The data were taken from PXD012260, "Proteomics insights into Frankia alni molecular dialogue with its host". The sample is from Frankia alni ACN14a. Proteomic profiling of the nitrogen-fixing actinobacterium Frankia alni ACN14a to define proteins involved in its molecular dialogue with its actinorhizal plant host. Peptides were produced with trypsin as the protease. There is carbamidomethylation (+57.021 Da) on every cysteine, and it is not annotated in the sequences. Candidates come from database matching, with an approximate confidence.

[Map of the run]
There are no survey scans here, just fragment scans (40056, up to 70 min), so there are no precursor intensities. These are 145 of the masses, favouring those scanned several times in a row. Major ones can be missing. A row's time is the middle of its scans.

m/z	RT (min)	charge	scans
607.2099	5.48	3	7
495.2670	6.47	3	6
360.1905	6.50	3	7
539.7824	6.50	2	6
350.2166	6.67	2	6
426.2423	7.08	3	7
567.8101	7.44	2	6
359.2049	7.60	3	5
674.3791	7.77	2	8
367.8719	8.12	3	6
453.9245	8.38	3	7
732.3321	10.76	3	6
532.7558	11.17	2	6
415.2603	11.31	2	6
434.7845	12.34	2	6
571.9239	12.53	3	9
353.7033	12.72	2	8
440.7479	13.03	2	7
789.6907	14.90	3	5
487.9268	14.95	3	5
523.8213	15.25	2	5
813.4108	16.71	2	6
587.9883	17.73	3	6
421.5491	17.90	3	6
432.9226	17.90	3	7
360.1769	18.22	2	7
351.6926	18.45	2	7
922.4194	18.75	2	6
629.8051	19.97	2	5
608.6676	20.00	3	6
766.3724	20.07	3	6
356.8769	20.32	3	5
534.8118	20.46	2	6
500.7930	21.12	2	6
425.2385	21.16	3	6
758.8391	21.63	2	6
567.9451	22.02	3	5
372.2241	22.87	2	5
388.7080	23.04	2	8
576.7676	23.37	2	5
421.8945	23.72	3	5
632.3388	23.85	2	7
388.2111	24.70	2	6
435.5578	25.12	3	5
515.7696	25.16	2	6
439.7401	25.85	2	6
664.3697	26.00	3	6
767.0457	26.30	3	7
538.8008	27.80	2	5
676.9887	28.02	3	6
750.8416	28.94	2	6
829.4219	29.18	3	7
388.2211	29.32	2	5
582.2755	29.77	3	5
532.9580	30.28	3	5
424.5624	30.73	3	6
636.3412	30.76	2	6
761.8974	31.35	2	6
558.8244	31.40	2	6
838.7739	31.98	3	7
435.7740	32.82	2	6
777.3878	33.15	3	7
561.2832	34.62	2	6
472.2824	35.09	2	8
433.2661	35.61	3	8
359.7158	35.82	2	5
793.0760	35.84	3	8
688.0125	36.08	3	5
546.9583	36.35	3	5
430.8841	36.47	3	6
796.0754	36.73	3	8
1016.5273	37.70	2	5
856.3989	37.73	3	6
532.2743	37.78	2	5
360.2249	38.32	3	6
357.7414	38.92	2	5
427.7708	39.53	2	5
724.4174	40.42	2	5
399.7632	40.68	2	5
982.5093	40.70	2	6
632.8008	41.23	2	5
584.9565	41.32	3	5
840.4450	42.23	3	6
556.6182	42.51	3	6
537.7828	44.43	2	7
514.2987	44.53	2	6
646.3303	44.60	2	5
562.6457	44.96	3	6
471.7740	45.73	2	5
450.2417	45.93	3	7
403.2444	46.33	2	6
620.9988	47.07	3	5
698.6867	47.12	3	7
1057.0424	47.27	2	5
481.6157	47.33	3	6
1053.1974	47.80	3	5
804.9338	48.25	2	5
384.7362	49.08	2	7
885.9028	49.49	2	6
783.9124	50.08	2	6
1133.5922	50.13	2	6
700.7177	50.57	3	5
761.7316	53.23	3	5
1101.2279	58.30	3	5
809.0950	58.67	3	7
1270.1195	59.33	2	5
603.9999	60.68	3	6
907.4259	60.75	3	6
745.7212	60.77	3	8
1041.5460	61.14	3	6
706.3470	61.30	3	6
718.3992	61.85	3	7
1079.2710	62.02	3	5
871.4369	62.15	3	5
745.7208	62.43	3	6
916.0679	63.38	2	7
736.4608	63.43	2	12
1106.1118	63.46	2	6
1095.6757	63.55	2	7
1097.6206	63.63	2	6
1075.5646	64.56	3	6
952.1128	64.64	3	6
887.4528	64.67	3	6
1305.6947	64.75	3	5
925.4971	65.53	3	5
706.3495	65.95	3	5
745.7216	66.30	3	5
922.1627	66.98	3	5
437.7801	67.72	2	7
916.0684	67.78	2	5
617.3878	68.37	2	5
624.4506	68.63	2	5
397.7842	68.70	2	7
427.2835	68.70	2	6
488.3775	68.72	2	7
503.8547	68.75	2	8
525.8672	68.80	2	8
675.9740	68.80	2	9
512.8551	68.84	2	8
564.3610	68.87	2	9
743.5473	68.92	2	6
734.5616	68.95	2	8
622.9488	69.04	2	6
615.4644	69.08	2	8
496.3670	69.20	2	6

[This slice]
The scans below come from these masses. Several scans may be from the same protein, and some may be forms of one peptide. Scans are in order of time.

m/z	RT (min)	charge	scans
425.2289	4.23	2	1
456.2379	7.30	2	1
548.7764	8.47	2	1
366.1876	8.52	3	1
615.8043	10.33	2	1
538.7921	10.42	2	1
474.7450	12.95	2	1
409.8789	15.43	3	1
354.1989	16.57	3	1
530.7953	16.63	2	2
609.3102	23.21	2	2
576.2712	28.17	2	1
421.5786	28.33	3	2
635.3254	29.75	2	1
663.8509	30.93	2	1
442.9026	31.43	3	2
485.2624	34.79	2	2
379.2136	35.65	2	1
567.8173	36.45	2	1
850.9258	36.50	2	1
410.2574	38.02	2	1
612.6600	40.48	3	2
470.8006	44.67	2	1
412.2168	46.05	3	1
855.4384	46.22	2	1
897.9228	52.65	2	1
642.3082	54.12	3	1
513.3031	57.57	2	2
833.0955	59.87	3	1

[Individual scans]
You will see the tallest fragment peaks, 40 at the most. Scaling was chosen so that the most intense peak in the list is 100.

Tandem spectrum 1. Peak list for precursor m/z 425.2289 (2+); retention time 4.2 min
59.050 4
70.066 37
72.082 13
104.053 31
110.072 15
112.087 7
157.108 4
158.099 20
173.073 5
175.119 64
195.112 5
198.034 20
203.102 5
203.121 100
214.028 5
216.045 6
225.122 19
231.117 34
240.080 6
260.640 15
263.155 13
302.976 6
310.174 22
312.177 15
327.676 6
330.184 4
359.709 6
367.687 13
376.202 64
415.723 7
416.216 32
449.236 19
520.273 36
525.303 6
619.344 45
Call: MVVAHHR
Confidence: 0.99
From: dTDP-Rha:a-D-GlcNAc-diphosphoryl polyprenol, a-3-L-rhamnosyl transferase (FRAAL1254, Q0RRA5)
Marked peaks:
| m/z | ion |
|---|---|
| 72.082 | imm V |
| 104.053 | imm M |
| 110.072 | imm H |
| 112.087 | imm R-NH3 |
| 157.108 | y1-H2O |
| 175.119 | y1 |
| 203.121 | a2 |
| 231.117 | b2 |
| 260.640 | y4++ |
| 310.174 | y5++ |
| 312.177 | y2 |
| 330.184 | b3 |
| 359.709 | y6++ |
| 449.236 | y3 |
| 520.273 | y4 |
| 619.344 | y5 |

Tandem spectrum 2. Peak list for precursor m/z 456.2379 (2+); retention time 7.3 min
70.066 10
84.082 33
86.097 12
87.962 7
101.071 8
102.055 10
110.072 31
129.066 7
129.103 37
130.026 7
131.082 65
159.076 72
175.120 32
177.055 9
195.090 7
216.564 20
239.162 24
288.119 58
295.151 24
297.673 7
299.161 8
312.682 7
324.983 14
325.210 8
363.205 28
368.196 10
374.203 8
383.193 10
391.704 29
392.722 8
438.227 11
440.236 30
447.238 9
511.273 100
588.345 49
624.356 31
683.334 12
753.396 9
Call: SAEIAAHGR
Confidence: 0.99
From: CTP synthase (glutamine hydrolyzing) (FRAAL6788, Q0RAX9)
Marked peaks:
| m/z | ion |
|---|---|
| 86.097 | imm L/I |
| 102.055 | imm E |
| 110.072 | imm H |
| 131.082 | a2 |
| 159.076 | b2 |
| 175.120 | y1 |
| 288.119 | b3 |
| 312.682 | y6++ |
| 368.196 | y7-H2O++ |
| 383.193 | b4-H2O |
| 440.236 | y4 |
| 511.273 | y5 |
| 624.356 | y6 |
| 753.396 | y7 |

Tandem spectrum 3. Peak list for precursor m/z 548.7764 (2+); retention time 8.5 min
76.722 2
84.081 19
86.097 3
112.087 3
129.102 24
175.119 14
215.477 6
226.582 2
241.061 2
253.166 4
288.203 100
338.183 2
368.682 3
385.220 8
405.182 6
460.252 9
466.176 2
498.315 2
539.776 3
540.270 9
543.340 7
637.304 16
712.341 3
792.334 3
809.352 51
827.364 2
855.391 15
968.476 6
Call: LRDHDGDLR
Confidence: 0.99
From: TetR family transcriptional regulator (FRAAL3943, Q0RIS9)
Marked peaks:
| m/z | ion |
|---|---|
| 86.097 | imm L/I |
| 112.087 | imm R-NH3 |
| 175.119 | y1 |
| 253.166 | b2-NH3 |
| 288.203 | y2 |
| 385.220 | b3 |
| 405.182 | b7++ |
| 460.252 | y4 |
| 539.776 | precursor-H2O++ |
| 540.270 | precursor-NH3++ |
| 637.304 | b5 |
| 712.341 | y6 |
| 792.334 | b7-NH3 |
| 809.352 | b7 |
| 827.364 | y7 |

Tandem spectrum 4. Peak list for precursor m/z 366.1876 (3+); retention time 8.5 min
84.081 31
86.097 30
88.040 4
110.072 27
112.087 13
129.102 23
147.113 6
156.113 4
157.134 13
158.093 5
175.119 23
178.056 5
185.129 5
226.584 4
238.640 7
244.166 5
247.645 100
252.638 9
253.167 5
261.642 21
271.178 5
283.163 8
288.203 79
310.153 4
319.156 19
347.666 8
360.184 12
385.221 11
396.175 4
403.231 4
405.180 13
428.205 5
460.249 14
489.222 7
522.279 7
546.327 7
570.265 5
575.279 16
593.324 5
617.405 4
The same neutral mass as scan 3, at another charge and at about the same time. The peaks in common include scan 3's b3, b7++, y1, y2 and y4.
Call: LRDHDGDLR
Confidence: 0.99
From: TetR family transcriptional regulator (FRAAL3943, Q0RIS9)
Marked peaks:
| m/z | ion |
|---|---|
| 86.097 | imm L/I |
| 88.040 | imm D |
| 110.072 | imm H |
| 112.087 | imm R-NH3 |
| 158.093 | y1-NH3 |
| 175.119 | y1 |
| 252.638 | b4-H2O++ |
| 253.167 | b2-NH3 |
| 261.642 | b4++ |
| 271.178 | y2-NH3 |
| 288.203 | y2 |
| 310.153 | b5-H2O++ |
| 319.156 | b5++ |
| 347.666 | b6++ |
| 360.184 | precursor-H2O+++ |
| 385.221 | b3 |
| 396.175 | b7-H2O++ |
| 403.231 | y3 |
| 405.180 | b7++ |
| 460.249 | y4 |
| 522.279 | b4 |
| 575.279 | y5 |

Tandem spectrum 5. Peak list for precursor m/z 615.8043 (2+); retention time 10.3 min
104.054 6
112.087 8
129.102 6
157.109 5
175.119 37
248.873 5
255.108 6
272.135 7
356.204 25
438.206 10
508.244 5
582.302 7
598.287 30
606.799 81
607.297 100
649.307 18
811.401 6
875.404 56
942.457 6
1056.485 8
Call: QARPEAASMNR
Confidence: 0.99
From: Membrane transport protein (Cation efflux) (FRAAL3261, Q0RKQ0)
Marked peaks:
| m/z | ion |
|---|---|
| 104.054 | imm M |
| 112.087 | imm R-NH3 |
| 157.109 | y1-H2O |
| 175.119 | y1 |
| 272.135 | y2-NH3 |
| 356.204 | b3 |
| 438.206 | y8++ |
| 582.302 | b5 |
| 606.799 | precursor-H2O++ |
| 607.297 | precursor-NH3++ |
| 649.307 | y6 |
| 811.401 | b8 |
| 875.404 | y8 |
| 942.457 | b9 |
| 1056.485 | b10 |

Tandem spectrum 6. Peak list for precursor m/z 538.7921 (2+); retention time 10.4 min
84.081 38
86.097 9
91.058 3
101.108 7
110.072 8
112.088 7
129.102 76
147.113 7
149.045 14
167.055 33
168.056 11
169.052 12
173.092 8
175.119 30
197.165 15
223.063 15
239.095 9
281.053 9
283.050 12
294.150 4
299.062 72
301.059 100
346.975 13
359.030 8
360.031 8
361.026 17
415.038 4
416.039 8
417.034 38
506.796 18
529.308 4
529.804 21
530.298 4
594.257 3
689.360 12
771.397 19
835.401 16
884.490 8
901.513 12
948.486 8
Call: KILQDNAM(+15.99)K
Confidence: 0.90
From: Amidohydrolase-related domain-containing protein (FRAAL3096, Q0RL65)
Marked peaks:
| m/z | ion |
|---|---|
| 84.081 | imm K-NH3 |
| 86.097 | imm L/I |
| 101.108 | a1 |
| 129.102 | y1-H2O |
| 147.113 | y1 |
| 294.150 | y2 |
| 506.796 | precursor-CH4SO++ |
| 594.257 | y5 |
| 771.397 | y7-CH4SO |
| 835.401 | y7 |
| 884.490 | y8-CH4SO |
| 948.486 | y8 |

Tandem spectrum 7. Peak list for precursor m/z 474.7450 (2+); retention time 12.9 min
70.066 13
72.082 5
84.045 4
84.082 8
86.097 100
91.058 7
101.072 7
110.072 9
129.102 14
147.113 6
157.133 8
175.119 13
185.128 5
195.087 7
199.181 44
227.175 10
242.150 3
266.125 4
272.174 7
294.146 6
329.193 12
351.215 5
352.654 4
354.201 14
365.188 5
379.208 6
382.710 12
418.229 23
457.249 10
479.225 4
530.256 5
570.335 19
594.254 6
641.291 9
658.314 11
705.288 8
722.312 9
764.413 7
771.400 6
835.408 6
Compared with scan 6, the neutral mass is about 128.09 Da lighter. Recurring here: that scan's y1, y2, y5 and y7.
Call: ILQDNAM(+15.99)K
Confidence: 0.99
From: Amidohydrolase-related domain-containing protein (FRAAL3096, Q0RL65)
Marked peaks:
| m/z | ion |
|---|---|
| 84.045 | imm Q-NH3 |
| 84.082 | imm K-NH3 |
| 86.097 | imm L/I |
| 101.072 | imm Q |
| 129.102 | y1-H2O |
| 147.113 | y1 |
| 199.181 | a2 |
| 227.175 | b2 |
| 294.146 | y2 |
| 352.654 | y6-H2O++ |
| 365.188 | y3 |
| 479.225 | y4 |
| 530.256 | y5-CH4SO |
| 594.254 | y5 |
| 658.314 | y6-CH4SO |
| 705.288 | y6-NH3 |
| 722.312 | y6 |
| 771.400 | y7-CH4SO |
| 835.408 | y7 |
Looks chimeric with: IAGHLQPGR [z=2] - y1 175.119, b2 185.128, b3 242.150, y3 329.193, b4 379.208, y4 457.249, y5 570.335, y7 764.413

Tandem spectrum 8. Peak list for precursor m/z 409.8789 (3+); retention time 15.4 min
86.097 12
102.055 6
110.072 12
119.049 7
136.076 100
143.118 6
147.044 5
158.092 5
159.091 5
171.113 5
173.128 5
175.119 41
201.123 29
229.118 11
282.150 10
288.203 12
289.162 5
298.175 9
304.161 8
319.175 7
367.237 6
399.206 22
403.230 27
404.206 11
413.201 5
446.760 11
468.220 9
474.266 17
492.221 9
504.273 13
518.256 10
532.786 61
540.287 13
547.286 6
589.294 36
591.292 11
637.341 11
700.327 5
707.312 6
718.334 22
Call: YGDRVPHVER
Confidence: 0.99
From: Amidohydrolase-related domain-containing protein (FRAAL3096, Q0RL65)
Marked peaks:
| m/z | ion |
|---|---|
| 102.055 | imm E |
| 110.072 | imm H |
| 136.076 | imm Y |
| 158.092 | y1-NH3 |
| 175.119 | y1 |
| 201.123 | internal VE-CO |
| 229.118 | internal VE |
| 298.175 | y7+++ |
| 304.161 | y2 |
| 319.175 | y5++ |
| 403.230 | y3 |
| 404.206 | precursor-NH3+++ |
| 413.201 | b7++ |
| 446.760 | y7++ |
| 492.221 | b4 |
| 504.273 | y8++ |
| 518.256 | b9-H2O++ |
| 532.786 | y9++ |
| 540.287 | y4 |
| 591.292 | b5 |
| 637.341 | y5 |

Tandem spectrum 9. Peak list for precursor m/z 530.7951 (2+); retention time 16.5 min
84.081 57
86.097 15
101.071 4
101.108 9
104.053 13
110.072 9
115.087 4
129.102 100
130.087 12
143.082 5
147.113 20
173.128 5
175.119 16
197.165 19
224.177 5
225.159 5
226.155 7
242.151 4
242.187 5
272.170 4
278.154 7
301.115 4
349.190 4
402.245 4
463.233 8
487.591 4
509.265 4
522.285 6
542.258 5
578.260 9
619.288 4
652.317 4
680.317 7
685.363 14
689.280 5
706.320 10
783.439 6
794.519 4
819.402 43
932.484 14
Compared with scan 6, the neutral mass is about 15.99 Da lighter. Shared peaks include scan 6's y1. Moved by the same mass: that scan's y2 to 278.154, y5 to 578.260, y7 to 819.402, y8 to 932.484.
Call: KILQDNAMK
Confidence: 0.99
From: Amidohydrolase-related domain-containing protein (FRAAL3096, Q0RL65)
Marked peaks:
| m/z | ion |
|---|---|
| 84.081 | imm K-NH3 |
| 86.097 | imm L/I |
| 101.071 | imm Q |
| 101.108 | a1 |
| 104.053 | imm M |
| 129.102 | y1-H2O |
| 130.087 | y1-NH3 |
| 147.113 | y1 |
| 224.177 | b2-H2O |
| 225.159 | b2-NH3 |
| 242.151 | internal LQ |
| 242.187 | b2 |
| 278.154 | y2 |
| 301.115 | internal DNA |
| 349.190 | y3 |
| 463.233 | y4 |
| 522.285 | precursor-NH3++ |
| 578.260 | y5 |
| 706.320 | y6 |
| 783.439 | b7 |
| 819.402 | y7 |
| 932.484 | y8 |

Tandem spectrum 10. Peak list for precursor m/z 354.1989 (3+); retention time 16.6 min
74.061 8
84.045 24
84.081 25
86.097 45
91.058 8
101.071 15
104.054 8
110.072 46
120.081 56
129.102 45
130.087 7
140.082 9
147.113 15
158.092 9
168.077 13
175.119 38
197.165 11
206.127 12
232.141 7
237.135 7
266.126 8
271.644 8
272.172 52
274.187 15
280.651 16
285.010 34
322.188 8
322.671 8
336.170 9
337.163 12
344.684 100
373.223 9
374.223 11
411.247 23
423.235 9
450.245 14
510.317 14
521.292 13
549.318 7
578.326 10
Call: KILQDNAMK
Confidence: 0.60
Not ruled out: anything else (0.40)
From: Amidohydrolase-related domain-containing protein (FRAAL3096, Q0RL65), if the peptide is right
Marked peaks:
| m/z | ion |
|---|---|
| 74.061 | y1++ |
| 84.045 | imm Q-NH3 |
| 84.081 | imm K-NH3 |
| 86.097 | imm L/I |
| 101.071 | imm Q |
| 104.054 | imm M |
| 129.102 | y1-H2O |
| 130.087 | y1-NH3 |
| 147.113 | y1 |

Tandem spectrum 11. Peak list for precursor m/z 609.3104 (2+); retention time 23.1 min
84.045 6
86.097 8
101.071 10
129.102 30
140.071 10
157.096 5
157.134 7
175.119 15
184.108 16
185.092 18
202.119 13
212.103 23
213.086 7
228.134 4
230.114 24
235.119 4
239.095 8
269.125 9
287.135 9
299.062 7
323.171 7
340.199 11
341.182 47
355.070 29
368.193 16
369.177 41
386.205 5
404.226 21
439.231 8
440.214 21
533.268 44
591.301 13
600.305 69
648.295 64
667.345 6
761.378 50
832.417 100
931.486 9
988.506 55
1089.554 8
Call: QTGVAIDEGTAR
Confidence: 0.99
From: Hypothetical secreted protein (FRAAL5254, Q0RF63)
Marked peaks:
| m/z | ion |
|---|---|
| 84.045 | imm E-H2O |
| 86.097 | imm L/I |
| 101.071 | a1 |
| 129.102 | internal GV-CO |
| 157.096 | internal GV |
| 175.119 | y1 |
| 202.119 | a2 |
| 212.103 | b2-H2O |
| 213.086 | b2-NH3 |
| 228.134 | internal GVA |
| 230.114 | b2 |
| 269.125 | b3-H2O |
| 287.135 | b3 |
| 368.193 | b4-H2O |
| 369.177 | b4-NH3 |
| 386.205 | b4 |
| 404.226 | y4 |
| 439.231 | b5-H2O |
| 440.214 | b5-NH3 |
| 533.268 | y5 |
| 600.305 | precursor-H2O++ |
| 648.295 | y6 |
| 667.345 | b7-H2O |
| 761.378 | y7 |
| 832.417 | y8 |
| 931.486 | y9 |
| 988.506 | y10 |
| 1089.554 | y11 |

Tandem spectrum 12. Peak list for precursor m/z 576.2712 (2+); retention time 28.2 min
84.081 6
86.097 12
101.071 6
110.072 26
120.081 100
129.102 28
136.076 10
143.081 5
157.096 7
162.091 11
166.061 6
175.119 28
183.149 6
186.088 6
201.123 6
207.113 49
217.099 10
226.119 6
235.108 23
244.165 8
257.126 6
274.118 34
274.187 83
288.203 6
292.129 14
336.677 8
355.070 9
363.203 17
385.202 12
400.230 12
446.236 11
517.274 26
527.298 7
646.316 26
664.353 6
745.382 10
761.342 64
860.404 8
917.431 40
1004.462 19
Call: FSGVDEAGDVR
Confidence: 0.99
From: CTP synthase (glutamine hydrolyzing) (FRAAL6788, Q0RAX9)
Marked peaks:
| m/z | ion |
|---|---|
| 120.081 | imm F |
| 129.102 | internal GV-CO |
| 157.096 | internal GV |
| 175.119 | y1 |
| 207.113 | a2 |
| 217.099 | b2-H2O |
| 235.108 | b2 |
| 274.118 | b3-H2O |
| 274.187 | y2 |
| 292.129 | b3 |
| 446.236 | y4 |
| 517.274 | y5 |
| 646.316 | y6 |
| 761.342 | y7 |
| 860.404 | y8 |
| 917.431 | y9 |
| 1004.462 | y10 |

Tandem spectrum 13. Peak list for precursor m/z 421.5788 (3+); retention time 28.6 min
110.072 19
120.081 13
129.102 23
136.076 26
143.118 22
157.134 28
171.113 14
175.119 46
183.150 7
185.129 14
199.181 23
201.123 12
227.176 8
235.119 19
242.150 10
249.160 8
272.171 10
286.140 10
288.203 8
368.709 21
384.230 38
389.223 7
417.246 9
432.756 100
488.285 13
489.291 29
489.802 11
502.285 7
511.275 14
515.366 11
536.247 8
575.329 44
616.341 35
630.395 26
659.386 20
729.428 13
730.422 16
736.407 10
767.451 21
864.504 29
Call: LGDLPHDVLRK
Confidence: 0.99
From: Amidohydrolase-related domain-containing protein (FRAAL3096, Q0RL65)
Marked peaks:
| m/z | ion |
|---|---|
| 110.072 | imm H |
| 129.102 | y1-H2O |
| 143.118 | a2 |
| 171.113 | b2 |
| 235.119 | internal PH |
| 286.140 | b3 |
| 384.230 | y6++ |
| 432.756 | y7++ |
| 515.366 | y4 |
| 630.395 | y5 |
| 767.451 | y6 |
| 864.504 | y7 |

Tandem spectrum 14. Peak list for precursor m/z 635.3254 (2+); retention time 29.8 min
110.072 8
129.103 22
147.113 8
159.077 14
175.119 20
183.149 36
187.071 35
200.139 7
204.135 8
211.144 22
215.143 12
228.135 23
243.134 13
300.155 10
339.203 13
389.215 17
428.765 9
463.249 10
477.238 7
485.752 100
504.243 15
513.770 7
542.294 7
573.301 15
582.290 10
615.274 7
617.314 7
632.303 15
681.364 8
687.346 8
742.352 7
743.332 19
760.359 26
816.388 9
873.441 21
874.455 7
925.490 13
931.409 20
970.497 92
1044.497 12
Call: DAIPLQQDGGAGK
Confidence: 0.99
From: Membrane transport protein (Cation efflux) (FRAAL3261, Q0RKQ0)
Marked peaks:
| m/z | ion |
|---|---|
| 129.103 | y1-H2O |
| 147.113 | y1 |
| 159.077 | a2 |
| 183.149 | internal IP-CO |
| 187.071 | b2 |
| 204.135 | y2 |
| 211.144 | internal IP |
| 300.155 | b3 |
| 339.203 | internal PLQ |
| 389.215 | y5 |
| 477.238 | y10-NH3++ |
| 485.752 | y10++ |
| 504.243 | y6 |
| 542.294 | y11++ |
| 582.290 | internal PLQQD |
| 615.274 | y7-NH3 |
| 632.303 | y7 |
| 742.352 | y8-H2O |
| 743.332 | y8-NH3 |
| 760.359 | y8 |
| 873.441 | y9 |
| 970.497 | y10 |
Looks chimeric with: LNIDENPETAR [z=2] - y1 175.119, b2 228.135, y5 573.301, y6 687.346, y7 816.388, y8 931.409, y9 1044.497

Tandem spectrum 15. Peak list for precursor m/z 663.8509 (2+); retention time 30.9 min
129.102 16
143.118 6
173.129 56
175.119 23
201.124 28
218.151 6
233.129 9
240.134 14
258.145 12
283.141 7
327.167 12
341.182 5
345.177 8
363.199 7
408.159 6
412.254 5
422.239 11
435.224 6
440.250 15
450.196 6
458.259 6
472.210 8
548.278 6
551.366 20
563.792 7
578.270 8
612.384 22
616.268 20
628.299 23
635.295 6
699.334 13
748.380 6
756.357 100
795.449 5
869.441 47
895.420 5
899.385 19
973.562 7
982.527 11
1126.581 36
Call: TVGSLIGAGVCHR
Confidence: 0.99
From: Amidohydrolase-related domain-containing protein (FRAAL3096, Q0RL65)
Marked peaks:
| m/z | ion |
|---|---|
| 173.129 | a2 |
| 175.119 | y1 |
| 201.124 | b2 |
| 240.134 | b3-H2O |
| 258.145 | b3 |
| 327.167 | b4-H2O |
| 345.177 | b4 |
| 435.224 | y8++ |
| 440.250 | b5-H2O |
| 458.259 | b5 |
| 472.210 | y3 |
| 563.792 | y11++ |
| 628.299 | y5 |
| 699.334 | y6 |
| 756.357 | y7 |
| 869.441 | y8 |
| 982.527 | y9 |
| 1126.581 | y11 |

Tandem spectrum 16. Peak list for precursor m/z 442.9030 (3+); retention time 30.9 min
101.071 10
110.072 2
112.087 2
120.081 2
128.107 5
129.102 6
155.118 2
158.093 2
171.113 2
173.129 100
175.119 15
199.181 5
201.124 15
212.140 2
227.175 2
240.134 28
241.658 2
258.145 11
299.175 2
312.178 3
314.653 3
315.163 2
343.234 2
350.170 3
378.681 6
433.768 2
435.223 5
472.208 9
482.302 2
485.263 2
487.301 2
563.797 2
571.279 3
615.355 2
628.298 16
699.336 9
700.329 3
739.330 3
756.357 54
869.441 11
Same neutral mass as scan 15, at another charge and at about the same time. Recurring here: that scan's y1, y3, y5, y6, y7, y8, y8++ and y11++.
Call: TVGSLIGAGVCHR
Confidence: 0.99
From: Amidohydrolase-related domain-containing protein (FRAAL3096, Q0RL65)
Marked peaks:
| m/z | ion |
|---|---|
| 110.072 | imm H |
| 112.087 | imm R-NH3 |
| 158.093 | y1-NH3 |
| 171.113 | internal IG |
| 173.129 | a2 |
| 175.119 | y1 |
| 199.181 | internal LI-CO |
| 201.124 | b2 |
| 227.175 | internal LI |
| 240.134 | b3-H2O |
| 258.145 | b3 |
| 312.178 | y2 |
| 314.653 | y5++ |
| 350.170 | y6++ |
| 378.681 | y7++ |
| 435.223 | y8++ |
| 472.208 | y3 |
| 563.797 | y11++ |
| 571.279 | y4 |
| 628.298 | y5 |
| 699.336 | y6 |
| 739.330 | y7-NH3 |
| 756.357 | y7 |
| 869.441 | y8 |

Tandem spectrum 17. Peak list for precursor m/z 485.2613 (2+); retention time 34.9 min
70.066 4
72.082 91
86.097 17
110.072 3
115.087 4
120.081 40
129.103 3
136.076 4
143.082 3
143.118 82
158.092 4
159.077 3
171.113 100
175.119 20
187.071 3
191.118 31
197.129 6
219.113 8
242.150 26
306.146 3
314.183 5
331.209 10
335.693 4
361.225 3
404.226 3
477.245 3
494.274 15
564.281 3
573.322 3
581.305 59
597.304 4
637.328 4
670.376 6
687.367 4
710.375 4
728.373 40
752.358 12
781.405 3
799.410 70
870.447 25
Call: VAAFSYGVR
Confidence: 0.99
From: Hypothetical secreted protein (FRAAL5254, Q0RF63)
Marked peaks:
| m/z | ion |
|---|---|
| 72.082 | imm V |
| 115.087 | internal AA-CO |
| 120.081 | imm F |
| 136.076 | imm Y |
| 143.082 | internal AA |
| 143.118 | a2 |
| 158.092 | y1-NH3 |
| 171.113 | b2 |
| 175.119 | y1 |
| 191.118 | internal AF-CO |
| 219.113 | internal AF |
| 242.150 | b3 |
| 306.146 | internal AFS |
| 314.183 | y3-NH3 |
| 331.209 | y3 |
| 477.245 | y4-NH3 |
| 494.274 | y4 |
| 564.281 | y5-NH3 |
| 581.305 | y5 |
| 728.373 | y6 |
| 781.405 | y7-H2O |
| 799.410 | y7 |
| 870.447 | y8 |

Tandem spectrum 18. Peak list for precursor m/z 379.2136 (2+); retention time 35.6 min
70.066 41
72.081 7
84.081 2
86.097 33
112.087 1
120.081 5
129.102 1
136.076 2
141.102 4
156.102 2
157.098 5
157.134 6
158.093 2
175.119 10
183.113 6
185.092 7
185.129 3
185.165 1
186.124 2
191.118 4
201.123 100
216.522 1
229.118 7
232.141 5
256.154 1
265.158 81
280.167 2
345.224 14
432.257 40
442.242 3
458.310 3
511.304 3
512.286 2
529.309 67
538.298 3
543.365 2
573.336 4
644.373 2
Call: DLPSLGR
Confidence: 0.98
From: dTDP-Rha:a-D-GlcNAc-diphosphoryl polyprenol, a-3-L-rhamnosyl transferase (FRAAL1254, Q0RRA5)
Marked peaks:
| m/z | ion |
|---|---|
| 70.066 | imm P |
| 86.097 | imm L/I |
| 112.087 | imm R-NH3 |
| 157.098 | internal PS-CO |
| 158.093 | y1-NH3 |
| 175.119 | y1 |
| 185.092 | internal PS |
| 201.123 | a2 |
| 229.118 | b2 |
| 232.141 | y2 |
| 256.154 | y5-H2O++ |
| 265.158 | y5++ |
| 345.224 | y3 |
| 432.257 | y4 |
| 511.304 | y5-H2O |
| 512.286 | y5-NH3 |
| 529.309 | y5 |

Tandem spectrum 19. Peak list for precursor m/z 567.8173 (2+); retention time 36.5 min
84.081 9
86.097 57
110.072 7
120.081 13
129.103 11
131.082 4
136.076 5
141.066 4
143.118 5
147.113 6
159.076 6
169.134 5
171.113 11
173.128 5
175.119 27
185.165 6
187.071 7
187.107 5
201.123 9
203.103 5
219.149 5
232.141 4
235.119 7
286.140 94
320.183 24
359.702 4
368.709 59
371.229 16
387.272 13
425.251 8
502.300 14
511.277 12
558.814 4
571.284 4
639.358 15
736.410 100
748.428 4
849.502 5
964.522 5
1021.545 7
Against scan 13, the neutral mass is about 128.09 Da lighter. The peaks in common include scan 13's b2 and b3. Moved by the same mass, divided by the ion's charge: scan 13's y4 to 387.272 (y3 here), y5 to 502.300 (y4 here), y6 to 639.358 (y5 here), y6++ to 320.183 (y5++ here), y7 to 736.410 (y6 here).
Call: LGDLPHDVLR
Confidence: 0.99
From: Amidohydrolase-related domain-containing protein (FRAAL3096, Q0RL65)
Marked peaks:
| m/z | ion |
|---|---|
| 86.097 | imm L/I |
| 110.072 | imm H |
| 143.118 | a2 |
| 171.113 | b2 |
| 175.119 | y1 |
| 235.119 | internal PH |
| 286.140 | b3 |
| 320.183 | y5++ |
| 359.702 | y6-H2O++ |
| 368.709 | y6++ |
| 387.272 | y3 |
| 425.251 | y7++ |
| 502.300 | y4 |
| 511.277 | y9++ |
| 558.814 | precursor-H2O++ |
| 639.358 | y5 |
| 736.410 | y6 |
| 849.502 | y7 |
| 964.522 | y8 |
| 1021.545 | y9 |

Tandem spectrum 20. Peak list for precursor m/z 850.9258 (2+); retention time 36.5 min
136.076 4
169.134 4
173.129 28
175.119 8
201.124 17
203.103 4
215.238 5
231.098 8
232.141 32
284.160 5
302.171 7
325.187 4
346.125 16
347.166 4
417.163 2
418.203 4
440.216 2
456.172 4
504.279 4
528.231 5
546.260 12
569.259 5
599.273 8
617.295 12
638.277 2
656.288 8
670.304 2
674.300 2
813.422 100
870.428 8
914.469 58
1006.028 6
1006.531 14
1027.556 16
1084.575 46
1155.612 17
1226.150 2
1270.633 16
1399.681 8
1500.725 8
Call: TVTEDAGLTPVAGAADGR
Confidence: 0.99
From: Hypothetical secreted protein (FRAAL5254, Q0RF63)
Marked peaks:
| m/z | ion |
|---|---|
| 173.129 | a2 |
| 175.119 | y1 |
| 201.124 | b2 |
| 203.103 | internal TE-CO |
| 231.098 | internal TE |
| 232.141 | y2 |
| 284.160 | b3-H2O |
| 302.171 | b3 |
| 325.187 | internal PVAG |
| 346.125 | internal TED |
| 347.166 | y3 |
| 417.163 | internal TEDA |
| 418.203 | y4 |
| 528.231 | b5-H2O |
| 546.260 | y6 |
| 599.273 | b6-H2O |
| 617.295 | y7 |
| 656.288 | b7-H2O |
| 674.300 | b7 |
| 813.422 | y9 |
| 870.428 | b9-H2O |
| 914.469 | y10 |
| 1027.556 | y11 |
| 1084.575 | y12 |
| 1270.633 | y14 |
| 1399.681 | y15 |
| 1500.725 | y16 |

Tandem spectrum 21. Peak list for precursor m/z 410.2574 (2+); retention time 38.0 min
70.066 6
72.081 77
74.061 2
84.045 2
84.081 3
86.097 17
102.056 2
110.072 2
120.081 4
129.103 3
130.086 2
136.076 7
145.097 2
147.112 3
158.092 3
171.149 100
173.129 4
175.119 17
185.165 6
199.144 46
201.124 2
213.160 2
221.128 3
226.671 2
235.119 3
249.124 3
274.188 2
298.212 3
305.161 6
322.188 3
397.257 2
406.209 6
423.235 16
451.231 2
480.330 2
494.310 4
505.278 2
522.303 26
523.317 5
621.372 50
Call: VVVVTFR
Confidence: 0.99
From: dTDP-Rha:a-D-GlcNAc-diphosphoryl polyprenol, a-3-L-rhamnosyl transferase (FRAAL1254, Q0RRA5)
Marked peaks:
| m/z | ion |
|---|---|
| 72.081 | imm V |
| 74.061 | imm T |
| 120.081 | imm F |
| 158.092 | y1-NH3 |
| 171.149 | a2 |
| 173.129 | internal VT-CO |
| 175.119 | y1 |
| 199.144 | b2 |
| 201.124 | internal VT |
| 221.128 | internal TF-CO |
| 249.124 | internal TF |
| 298.212 | b3 |
| 305.161 | y2-NH3 |
| 322.188 | y2 |
| 406.209 | y3-NH3 |
| 423.235 | y3 |
| 505.278 | y4-NH3 |
| 522.303 | y4 |
| 621.372 | y5 |

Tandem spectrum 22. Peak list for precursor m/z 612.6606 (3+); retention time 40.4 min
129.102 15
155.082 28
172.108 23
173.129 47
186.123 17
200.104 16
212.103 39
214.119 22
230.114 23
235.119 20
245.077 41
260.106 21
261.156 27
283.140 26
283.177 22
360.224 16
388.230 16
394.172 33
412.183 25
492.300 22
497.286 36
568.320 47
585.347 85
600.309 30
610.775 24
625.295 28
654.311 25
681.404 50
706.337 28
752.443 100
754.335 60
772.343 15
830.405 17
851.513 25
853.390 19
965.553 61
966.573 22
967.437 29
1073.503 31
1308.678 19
Call: QAGATVDEVNVALAHVNK
Confidence: 0.99
From: Hypothetical secreted protein (FRAAL5254, Q0RF63)
Marked peaks:
| m/z | ion |
|---|---|
| 129.102 | y1-H2O |
| 172.108 | a2 |
| 186.123 | internal VN-CO |
| 200.104 | b2 |
| 212.103 | internal GAT-H2O |
| 214.119 | internal VN |
| 230.114 | internal GAT |
| 245.077 | internal DE |
| 261.156 | y2 |
| 360.224 | y3 |
| 412.183 | b5-NH3 |
| 497.286 | y4 |
| 568.320 | y5 |
| 625.295 | b7-H2O |
| 681.404 | y6 |
| 752.443 | y7 |
| 754.335 | b8-H2O |
| 772.343 | b8 |
| 851.513 | y8 |
| 965.553 | y9 |
| 967.437 | b10-H2O |
| 1308.678 | y12 |

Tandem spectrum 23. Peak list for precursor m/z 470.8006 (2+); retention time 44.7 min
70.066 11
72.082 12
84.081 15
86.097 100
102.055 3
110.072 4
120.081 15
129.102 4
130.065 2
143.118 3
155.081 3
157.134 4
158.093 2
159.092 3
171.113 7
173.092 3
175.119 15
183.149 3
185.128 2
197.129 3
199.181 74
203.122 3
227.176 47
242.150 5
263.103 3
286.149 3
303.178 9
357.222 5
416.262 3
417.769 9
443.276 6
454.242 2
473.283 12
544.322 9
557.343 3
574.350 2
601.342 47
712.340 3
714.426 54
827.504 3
Call: LLLGAGLGAR
Confidence: 0.99
From: dTDP-Rha:a-D-GlcNAc-diphosphoryl polyprenol, a-3-L-rhamnosyl transferase (FRAAL1254, Q0RRA5)
Marked peaks:
| m/z | ion |
|---|---|
| 86.097 | imm L/I |
| 143.118 | internal LG-CO |
| 158.093 | y1-NH3 |
| 171.113 | internal LG |
| 175.119 | y1 |
| 199.181 | a2 |
| 227.176 | b2 |
| 242.150 | internal LGA |
| 286.149 | y3-NH3 |
| 303.178 | y3 |
| 416.262 | y4 |
| 473.283 | y5 |
| 544.322 | y6 |
| 601.342 | y7 |
| 714.426 | y8 |
| 827.504 | y9 |

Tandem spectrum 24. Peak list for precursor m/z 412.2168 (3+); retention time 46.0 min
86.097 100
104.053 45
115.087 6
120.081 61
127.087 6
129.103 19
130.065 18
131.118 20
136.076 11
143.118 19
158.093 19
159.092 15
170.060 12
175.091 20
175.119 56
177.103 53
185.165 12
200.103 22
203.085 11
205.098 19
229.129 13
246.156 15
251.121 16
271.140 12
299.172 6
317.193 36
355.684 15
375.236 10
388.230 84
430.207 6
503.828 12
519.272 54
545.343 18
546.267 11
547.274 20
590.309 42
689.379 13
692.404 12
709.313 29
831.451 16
Call: GFAQAAVAMAAAR
Confidence: 0.99
From: CTP synthase (glutamine hydrolyzing) (FRAAL6788, Q0RAX9)
Marked peaks:
| m/z | ion |
|---|---|
| 104.053 | imm M |
| 120.081 | imm F |
| 158.093 | y1-NH3 |
| 175.091 | internal AM-CO |
| 175.119 | y1 |
| 177.103 | a2 |
| 200.103 | internal AQ |
| 203.085 | internal AM |
| 205.098 | b2 |
| 229.129 | y2-NH3 |
| 246.156 | y2 |
| 271.140 | internal AQA |
| 317.193 | y3 |
| 388.230 | y4 |
| 519.272 | y5 |
| 546.267 | b6 |
| 590.309 | y6 |
| 689.379 | y7 |
| 831.451 | y9 |

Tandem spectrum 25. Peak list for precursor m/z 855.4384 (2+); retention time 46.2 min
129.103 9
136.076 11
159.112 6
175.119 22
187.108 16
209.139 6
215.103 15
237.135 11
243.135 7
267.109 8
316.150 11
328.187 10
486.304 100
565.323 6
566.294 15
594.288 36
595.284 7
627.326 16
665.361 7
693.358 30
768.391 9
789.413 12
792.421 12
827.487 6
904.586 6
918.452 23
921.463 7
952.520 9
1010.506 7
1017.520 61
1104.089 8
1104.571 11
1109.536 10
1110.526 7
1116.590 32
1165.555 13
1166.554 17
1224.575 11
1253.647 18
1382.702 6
Call: DVLEHVVETSDPTLR
Confidence: 0.99
From: Membrane transport protein (Cation efflux) (FRAAL3261, Q0RKQ0)
Marked peaks:
| m/z | ion |
|---|---|
| 175.119 | y1 |
| 187.108 | a2 |
| 209.139 | internal HV-CO |
| 215.103 | b2 |
| 237.135 | internal HV |
| 243.135 | internal LE |
| 267.109 | internal EH |
| 328.187 | b3 |
| 486.304 | y4 |
| 566.294 | a5 |
| 594.288 | b5 |
| 627.326 | y11++ |
| 665.361 | a6 |
| 693.358 | b6 |
| 768.391 | b14++ |
| 789.413 | y7 |
| 792.421 | b7 |
| 918.452 | y8 |
| 921.463 | b8 |
| 1017.520 | y9 |
| 1116.590 | y10 |
| 1224.575 | b11 |
| 1253.647 | y11 |
| 1382.702 | y12 |

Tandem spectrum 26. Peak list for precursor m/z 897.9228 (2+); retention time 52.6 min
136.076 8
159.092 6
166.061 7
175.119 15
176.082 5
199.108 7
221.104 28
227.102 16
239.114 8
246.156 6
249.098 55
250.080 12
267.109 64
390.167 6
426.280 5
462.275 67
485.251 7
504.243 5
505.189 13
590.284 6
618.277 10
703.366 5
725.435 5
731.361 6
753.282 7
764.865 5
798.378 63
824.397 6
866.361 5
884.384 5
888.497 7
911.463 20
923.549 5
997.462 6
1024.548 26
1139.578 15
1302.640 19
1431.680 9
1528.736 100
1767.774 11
Call: EHPEYDLLPSEYFR
Confidence: 0.99
From: Amidohydrolase-related domain-containing protein (FRAAL3096, Q0RL65)
Marked peaks:
| m/z | ion |
|---|---|
| 136.076 | imm Y |
| 175.119 | y1 |
| 199.108 | internal PE-CO |
| 227.102 | internal PE |
| 239.114 | a2 |
| 249.098 | b2-H2O |
| 267.109 | b2 |
| 390.167 | internal PEY |
| 485.251 | y3 |
| 618.277 | internal PEYDL |
| 731.361 | internal PEYDLL |
| 753.282 | b6-H2O |
| 764.865 | y12++ |
| 798.378 | y6 |
| 824.397 | y13-H2O++ |
| 866.361 | b7-H2O |
| 884.384 | b7 |
| 911.463 | y7 |
| 997.462 | b8 |
| 1024.548 | y8 |
| 1139.578 | y9 |
| 1302.640 | y10 |
| 1431.680 | y11 |
| 1528.736 | y12 |

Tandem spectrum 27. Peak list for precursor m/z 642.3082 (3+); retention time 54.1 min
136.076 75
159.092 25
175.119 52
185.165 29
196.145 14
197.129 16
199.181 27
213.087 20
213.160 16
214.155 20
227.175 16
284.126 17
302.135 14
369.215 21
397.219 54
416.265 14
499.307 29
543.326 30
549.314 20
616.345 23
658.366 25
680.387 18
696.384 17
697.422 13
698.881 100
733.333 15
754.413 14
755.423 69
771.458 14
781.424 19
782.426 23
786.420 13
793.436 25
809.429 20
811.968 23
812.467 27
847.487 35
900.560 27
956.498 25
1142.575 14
Call: QIYACFWFEHGPTLR
Confidence: 0.90
From: Amidohydrolase-related domain-containing protein (FRAAL3096, Q0RL65)
Marked peaks:
| m/z | ion |
|---|---|
| 136.076 | imm Y |
| 159.092 | imm W |
| 175.119 | y1 |
| 214.155 | a2 |
| 369.215 | internal GPTL |
| 543.326 | y5 |
| 680.387 | y6 |
| 809.429 | y7 |
| 956.498 | y8 |
| 1142.575 | y9 |

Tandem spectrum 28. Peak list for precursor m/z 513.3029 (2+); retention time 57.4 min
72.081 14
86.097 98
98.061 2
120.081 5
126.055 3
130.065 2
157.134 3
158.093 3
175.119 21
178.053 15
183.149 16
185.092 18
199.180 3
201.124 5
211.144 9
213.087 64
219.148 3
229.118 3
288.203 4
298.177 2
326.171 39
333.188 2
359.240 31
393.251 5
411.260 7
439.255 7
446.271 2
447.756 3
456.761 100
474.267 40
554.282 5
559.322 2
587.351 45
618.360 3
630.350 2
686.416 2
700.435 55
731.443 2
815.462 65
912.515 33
Call: IPDLLDALR
Confidence: 0.70
Not ruled out: LPDLLDALR (0.30)
The sequence fits with Ile and with Leu.
From: CTP synthase (glutamine hydrolyzing) (FRAAL6788, Q0RAX9)
Marked peaks (top candidate):
| m/z | ion |
|---|---|
| 86.097 | imm L/I |
| 158.093 | y1-NH3 |
| 175.119 | y1 |
| 183.149 | a2 |
| 185.092 | internal PD-CO |
| 201.124 | internal DL-CO |
| 211.144 | b2 |
| 213.087 | internal PD |
| 229.118 | internal DL |
| 288.203 | y2 |
| 298.177 | a3 |
| 326.171 | b3 |
| 359.240 | y3 |
| 411.260 | a4 |
| 439.255 | b4 |
| 447.756 | y8-H2O++ |
| 456.761 | y8++ |
| 474.267 | y4 |
| 554.282 | internal PDLLD |
| 587.351 | y5 |
| 700.435 | y6 |
| 815.462 | y7 |
| 912.515 | y8 |

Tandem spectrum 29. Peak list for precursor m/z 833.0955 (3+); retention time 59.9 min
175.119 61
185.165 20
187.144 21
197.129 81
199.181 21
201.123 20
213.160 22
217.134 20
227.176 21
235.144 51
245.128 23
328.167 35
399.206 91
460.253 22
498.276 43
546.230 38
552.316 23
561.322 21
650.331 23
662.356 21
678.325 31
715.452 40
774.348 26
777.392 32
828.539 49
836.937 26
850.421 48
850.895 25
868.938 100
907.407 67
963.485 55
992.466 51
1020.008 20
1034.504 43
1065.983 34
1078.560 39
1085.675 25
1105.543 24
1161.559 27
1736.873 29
Call: YVPVMAVPFWDIDLSIAEM(+15.99)KR at M+1
Confidence: 0.60
Not ruled out: anything else (0.40)
From: Amidohydrolase-related domain-containing protein (FRAAL3096, Q0RL65), if the peptide is right
Marked peaks:
| m/z | ion |
|---|---|
| 175.119 | y1 |
| 235.144 | a2 |
| 245.128 | b2-H2O |
| 328.167 | internal PVM |
| 399.206 | internal PVMA |
| 498.276 | internal PVMAV |
| 650.331 | y5 |
| 774.348 | internal PFWDID |
| 836.937 | y14-CH4SO++ |
| 868.938 | y14++ |
| 1078.560 | y9 |
| 1736.873 | y14 |

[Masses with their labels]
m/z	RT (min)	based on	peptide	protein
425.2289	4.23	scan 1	MVVAHHR	dTDP-Rha:a-D-GlcNAc-diphosphoryl polyprenol, a-3-L-rhamnosyl transferase (Q0RRA5)
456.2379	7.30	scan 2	SAEIAAHGR	CTP synthase (glutamine hydrolyzing) (Q0RAX9)
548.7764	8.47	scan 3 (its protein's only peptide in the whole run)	LRDHDGDLR	TetR family transcriptional regulator (Q0RIS9) (rests on one peptide)
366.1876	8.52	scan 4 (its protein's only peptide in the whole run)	LRDHDGDLR	TetR family transcriptional regulator (Q0RIS9) (rests on one peptide)
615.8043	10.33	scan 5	QARPEAASMNR	Membrane transport protein (Cation efflux) (Q0RKQ0)
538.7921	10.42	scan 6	KILQDNAM(+15.99)K	Amidohydrolase-related domain-containing protein (Q0RL65)
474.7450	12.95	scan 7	ILQDNAM(+15.99)K	Amidohydrolase-related domain-containing protein (Q0RL65)
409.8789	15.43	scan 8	YGDRVPHVER	Amidohydrolase-related domain-containing protein (Q0RL65)
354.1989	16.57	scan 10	KILQDNAMK (uncertain)	Amidohydrolase-related domain-containing protein (Q0RL65), if the peptide is right
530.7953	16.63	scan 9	KILQDNAMK	Amidohydrolase-related domain-containing protein (Q0RL65)
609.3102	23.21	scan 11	QTGVAIDEGTAR	Hypothetical secreted protein (Q0RF63)
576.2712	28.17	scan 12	FSGVDEAGDVR	CTP synthase (glutamine hydrolyzing) (Q0RAX9)
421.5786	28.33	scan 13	LGDLPHDVLRK	Amidohydrolase-related domain-containing protein (Q0RL65)
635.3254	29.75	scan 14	DAIPLQQDGGAGK	Membrane transport protein (Cation efflux) (Q0RKQ0)
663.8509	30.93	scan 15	TVGSLIGAGVCHR	Amidohydrolase-related domain-containing protein (Q0RL65)
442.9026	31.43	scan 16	TVGSLIGAGVCHR	Amidohydrolase-related domain-containing protein (Q0RL65)
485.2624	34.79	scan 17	VAAFSYGVR	Hypothetical secreted protein (Q0RF63)
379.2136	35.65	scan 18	DLPSLGR	dTDP-Rha:a-D-GlcNAc-diphosphoryl polyprenol, a-3-L-rhamnosyl transferase (Q0RRA5)
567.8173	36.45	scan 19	LGDLPHDVLR	Amidohydrolase-related domain-containing protein (Q0RL65)
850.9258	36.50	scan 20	TVTEDAGLTPVAGAADGR	Hypothetical secreted protein (Q0RF63)
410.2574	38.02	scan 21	VVVVTFR	dTDP-Rha:a-D-GlcNAc-diphosphoryl polyprenol, a-3-L-rhamnosyl transferase (Q0RRA5)
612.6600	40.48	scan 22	QAGATVDEVNVALAHVNK	Hypothetical secreted protein (Q0RF63)
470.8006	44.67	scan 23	LLLGAGLGAR	dTDP-Rha:a-D-GlcNAc-diphosphoryl polyprenol, a-3-L-rhamnosyl transferase (Q0RRA5)
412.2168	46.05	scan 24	GFAQAAVAMAAAR	CTP synthase (glutamine hydrolyzing) (Q0RAX9)
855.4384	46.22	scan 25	DVLEHVVETSDPTLR	Membrane transport protein (Cation efflux) (Q0RKQ0)
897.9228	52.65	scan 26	EHPEYDLLPSEYFR	Amidohydrolase-related domain-containing protein (Q0RL65)
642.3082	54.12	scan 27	QIYACFWFEHGPTLR	Amidohydrolase-related domain-containing protein (Q0RL65)
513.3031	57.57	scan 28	IPDLLDALR (I or L uncertain)	CTP synthase (glutamine hydrolyzing) (Q0RAX9)
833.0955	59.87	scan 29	YVPVMAVPFWDIDLSIAEM(+15.99)KR at M+1 (uncertain)	Amidohydrolase-related domain-containing protein (Q0RL65), if the peptide is right

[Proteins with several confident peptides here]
- Scans 1, 18, 21 and 23: 4 peptides of dTDP-Rha:a-D-GlcNAc-diphosphoryl polyprenol, a-3-L-rhamnosyl transferase (FRAAL1254, Q0RRA5). These scans cover residues 22-28, 146-152, 252-258 and 278-287 of its 319 residues.
- Scans 2, 12, 24 and 28: 4 peptides of CTP synthase (glutamine hydrolyzing) (FRAAL6788, Q0RAX9). These scans cover residues 8-25, 176-186 and 218-230 of its 239 residues.
- Scans 5, 14 and 25: 3 peptides of Membrane transport protein (Cation efflux) (FRAAL3261, Q0RKQ0). These scans cover residues 20-32 and 165-190 of its 349 residues.
- Scans 6, 7, 8, 9, 13, 15, 16, 19, 26 and 27: 8 peptides of Amidohydrolase-related domain-containing protein (FRAAL3096, Q0RL65). These scans cover residues 33-42, 249-261, 296-309, 311-325 and 367-385 of its 390 residues. Scans 10 and 29 may belong here too.
- Scans 11, 17, 20 and 22: 4 peptides of Hypothetical secreted protein (FRAAL5254, Q0RF63). These scans cover residues 42-53, 56-73, 110-118 and 146-163 of its 167 residues.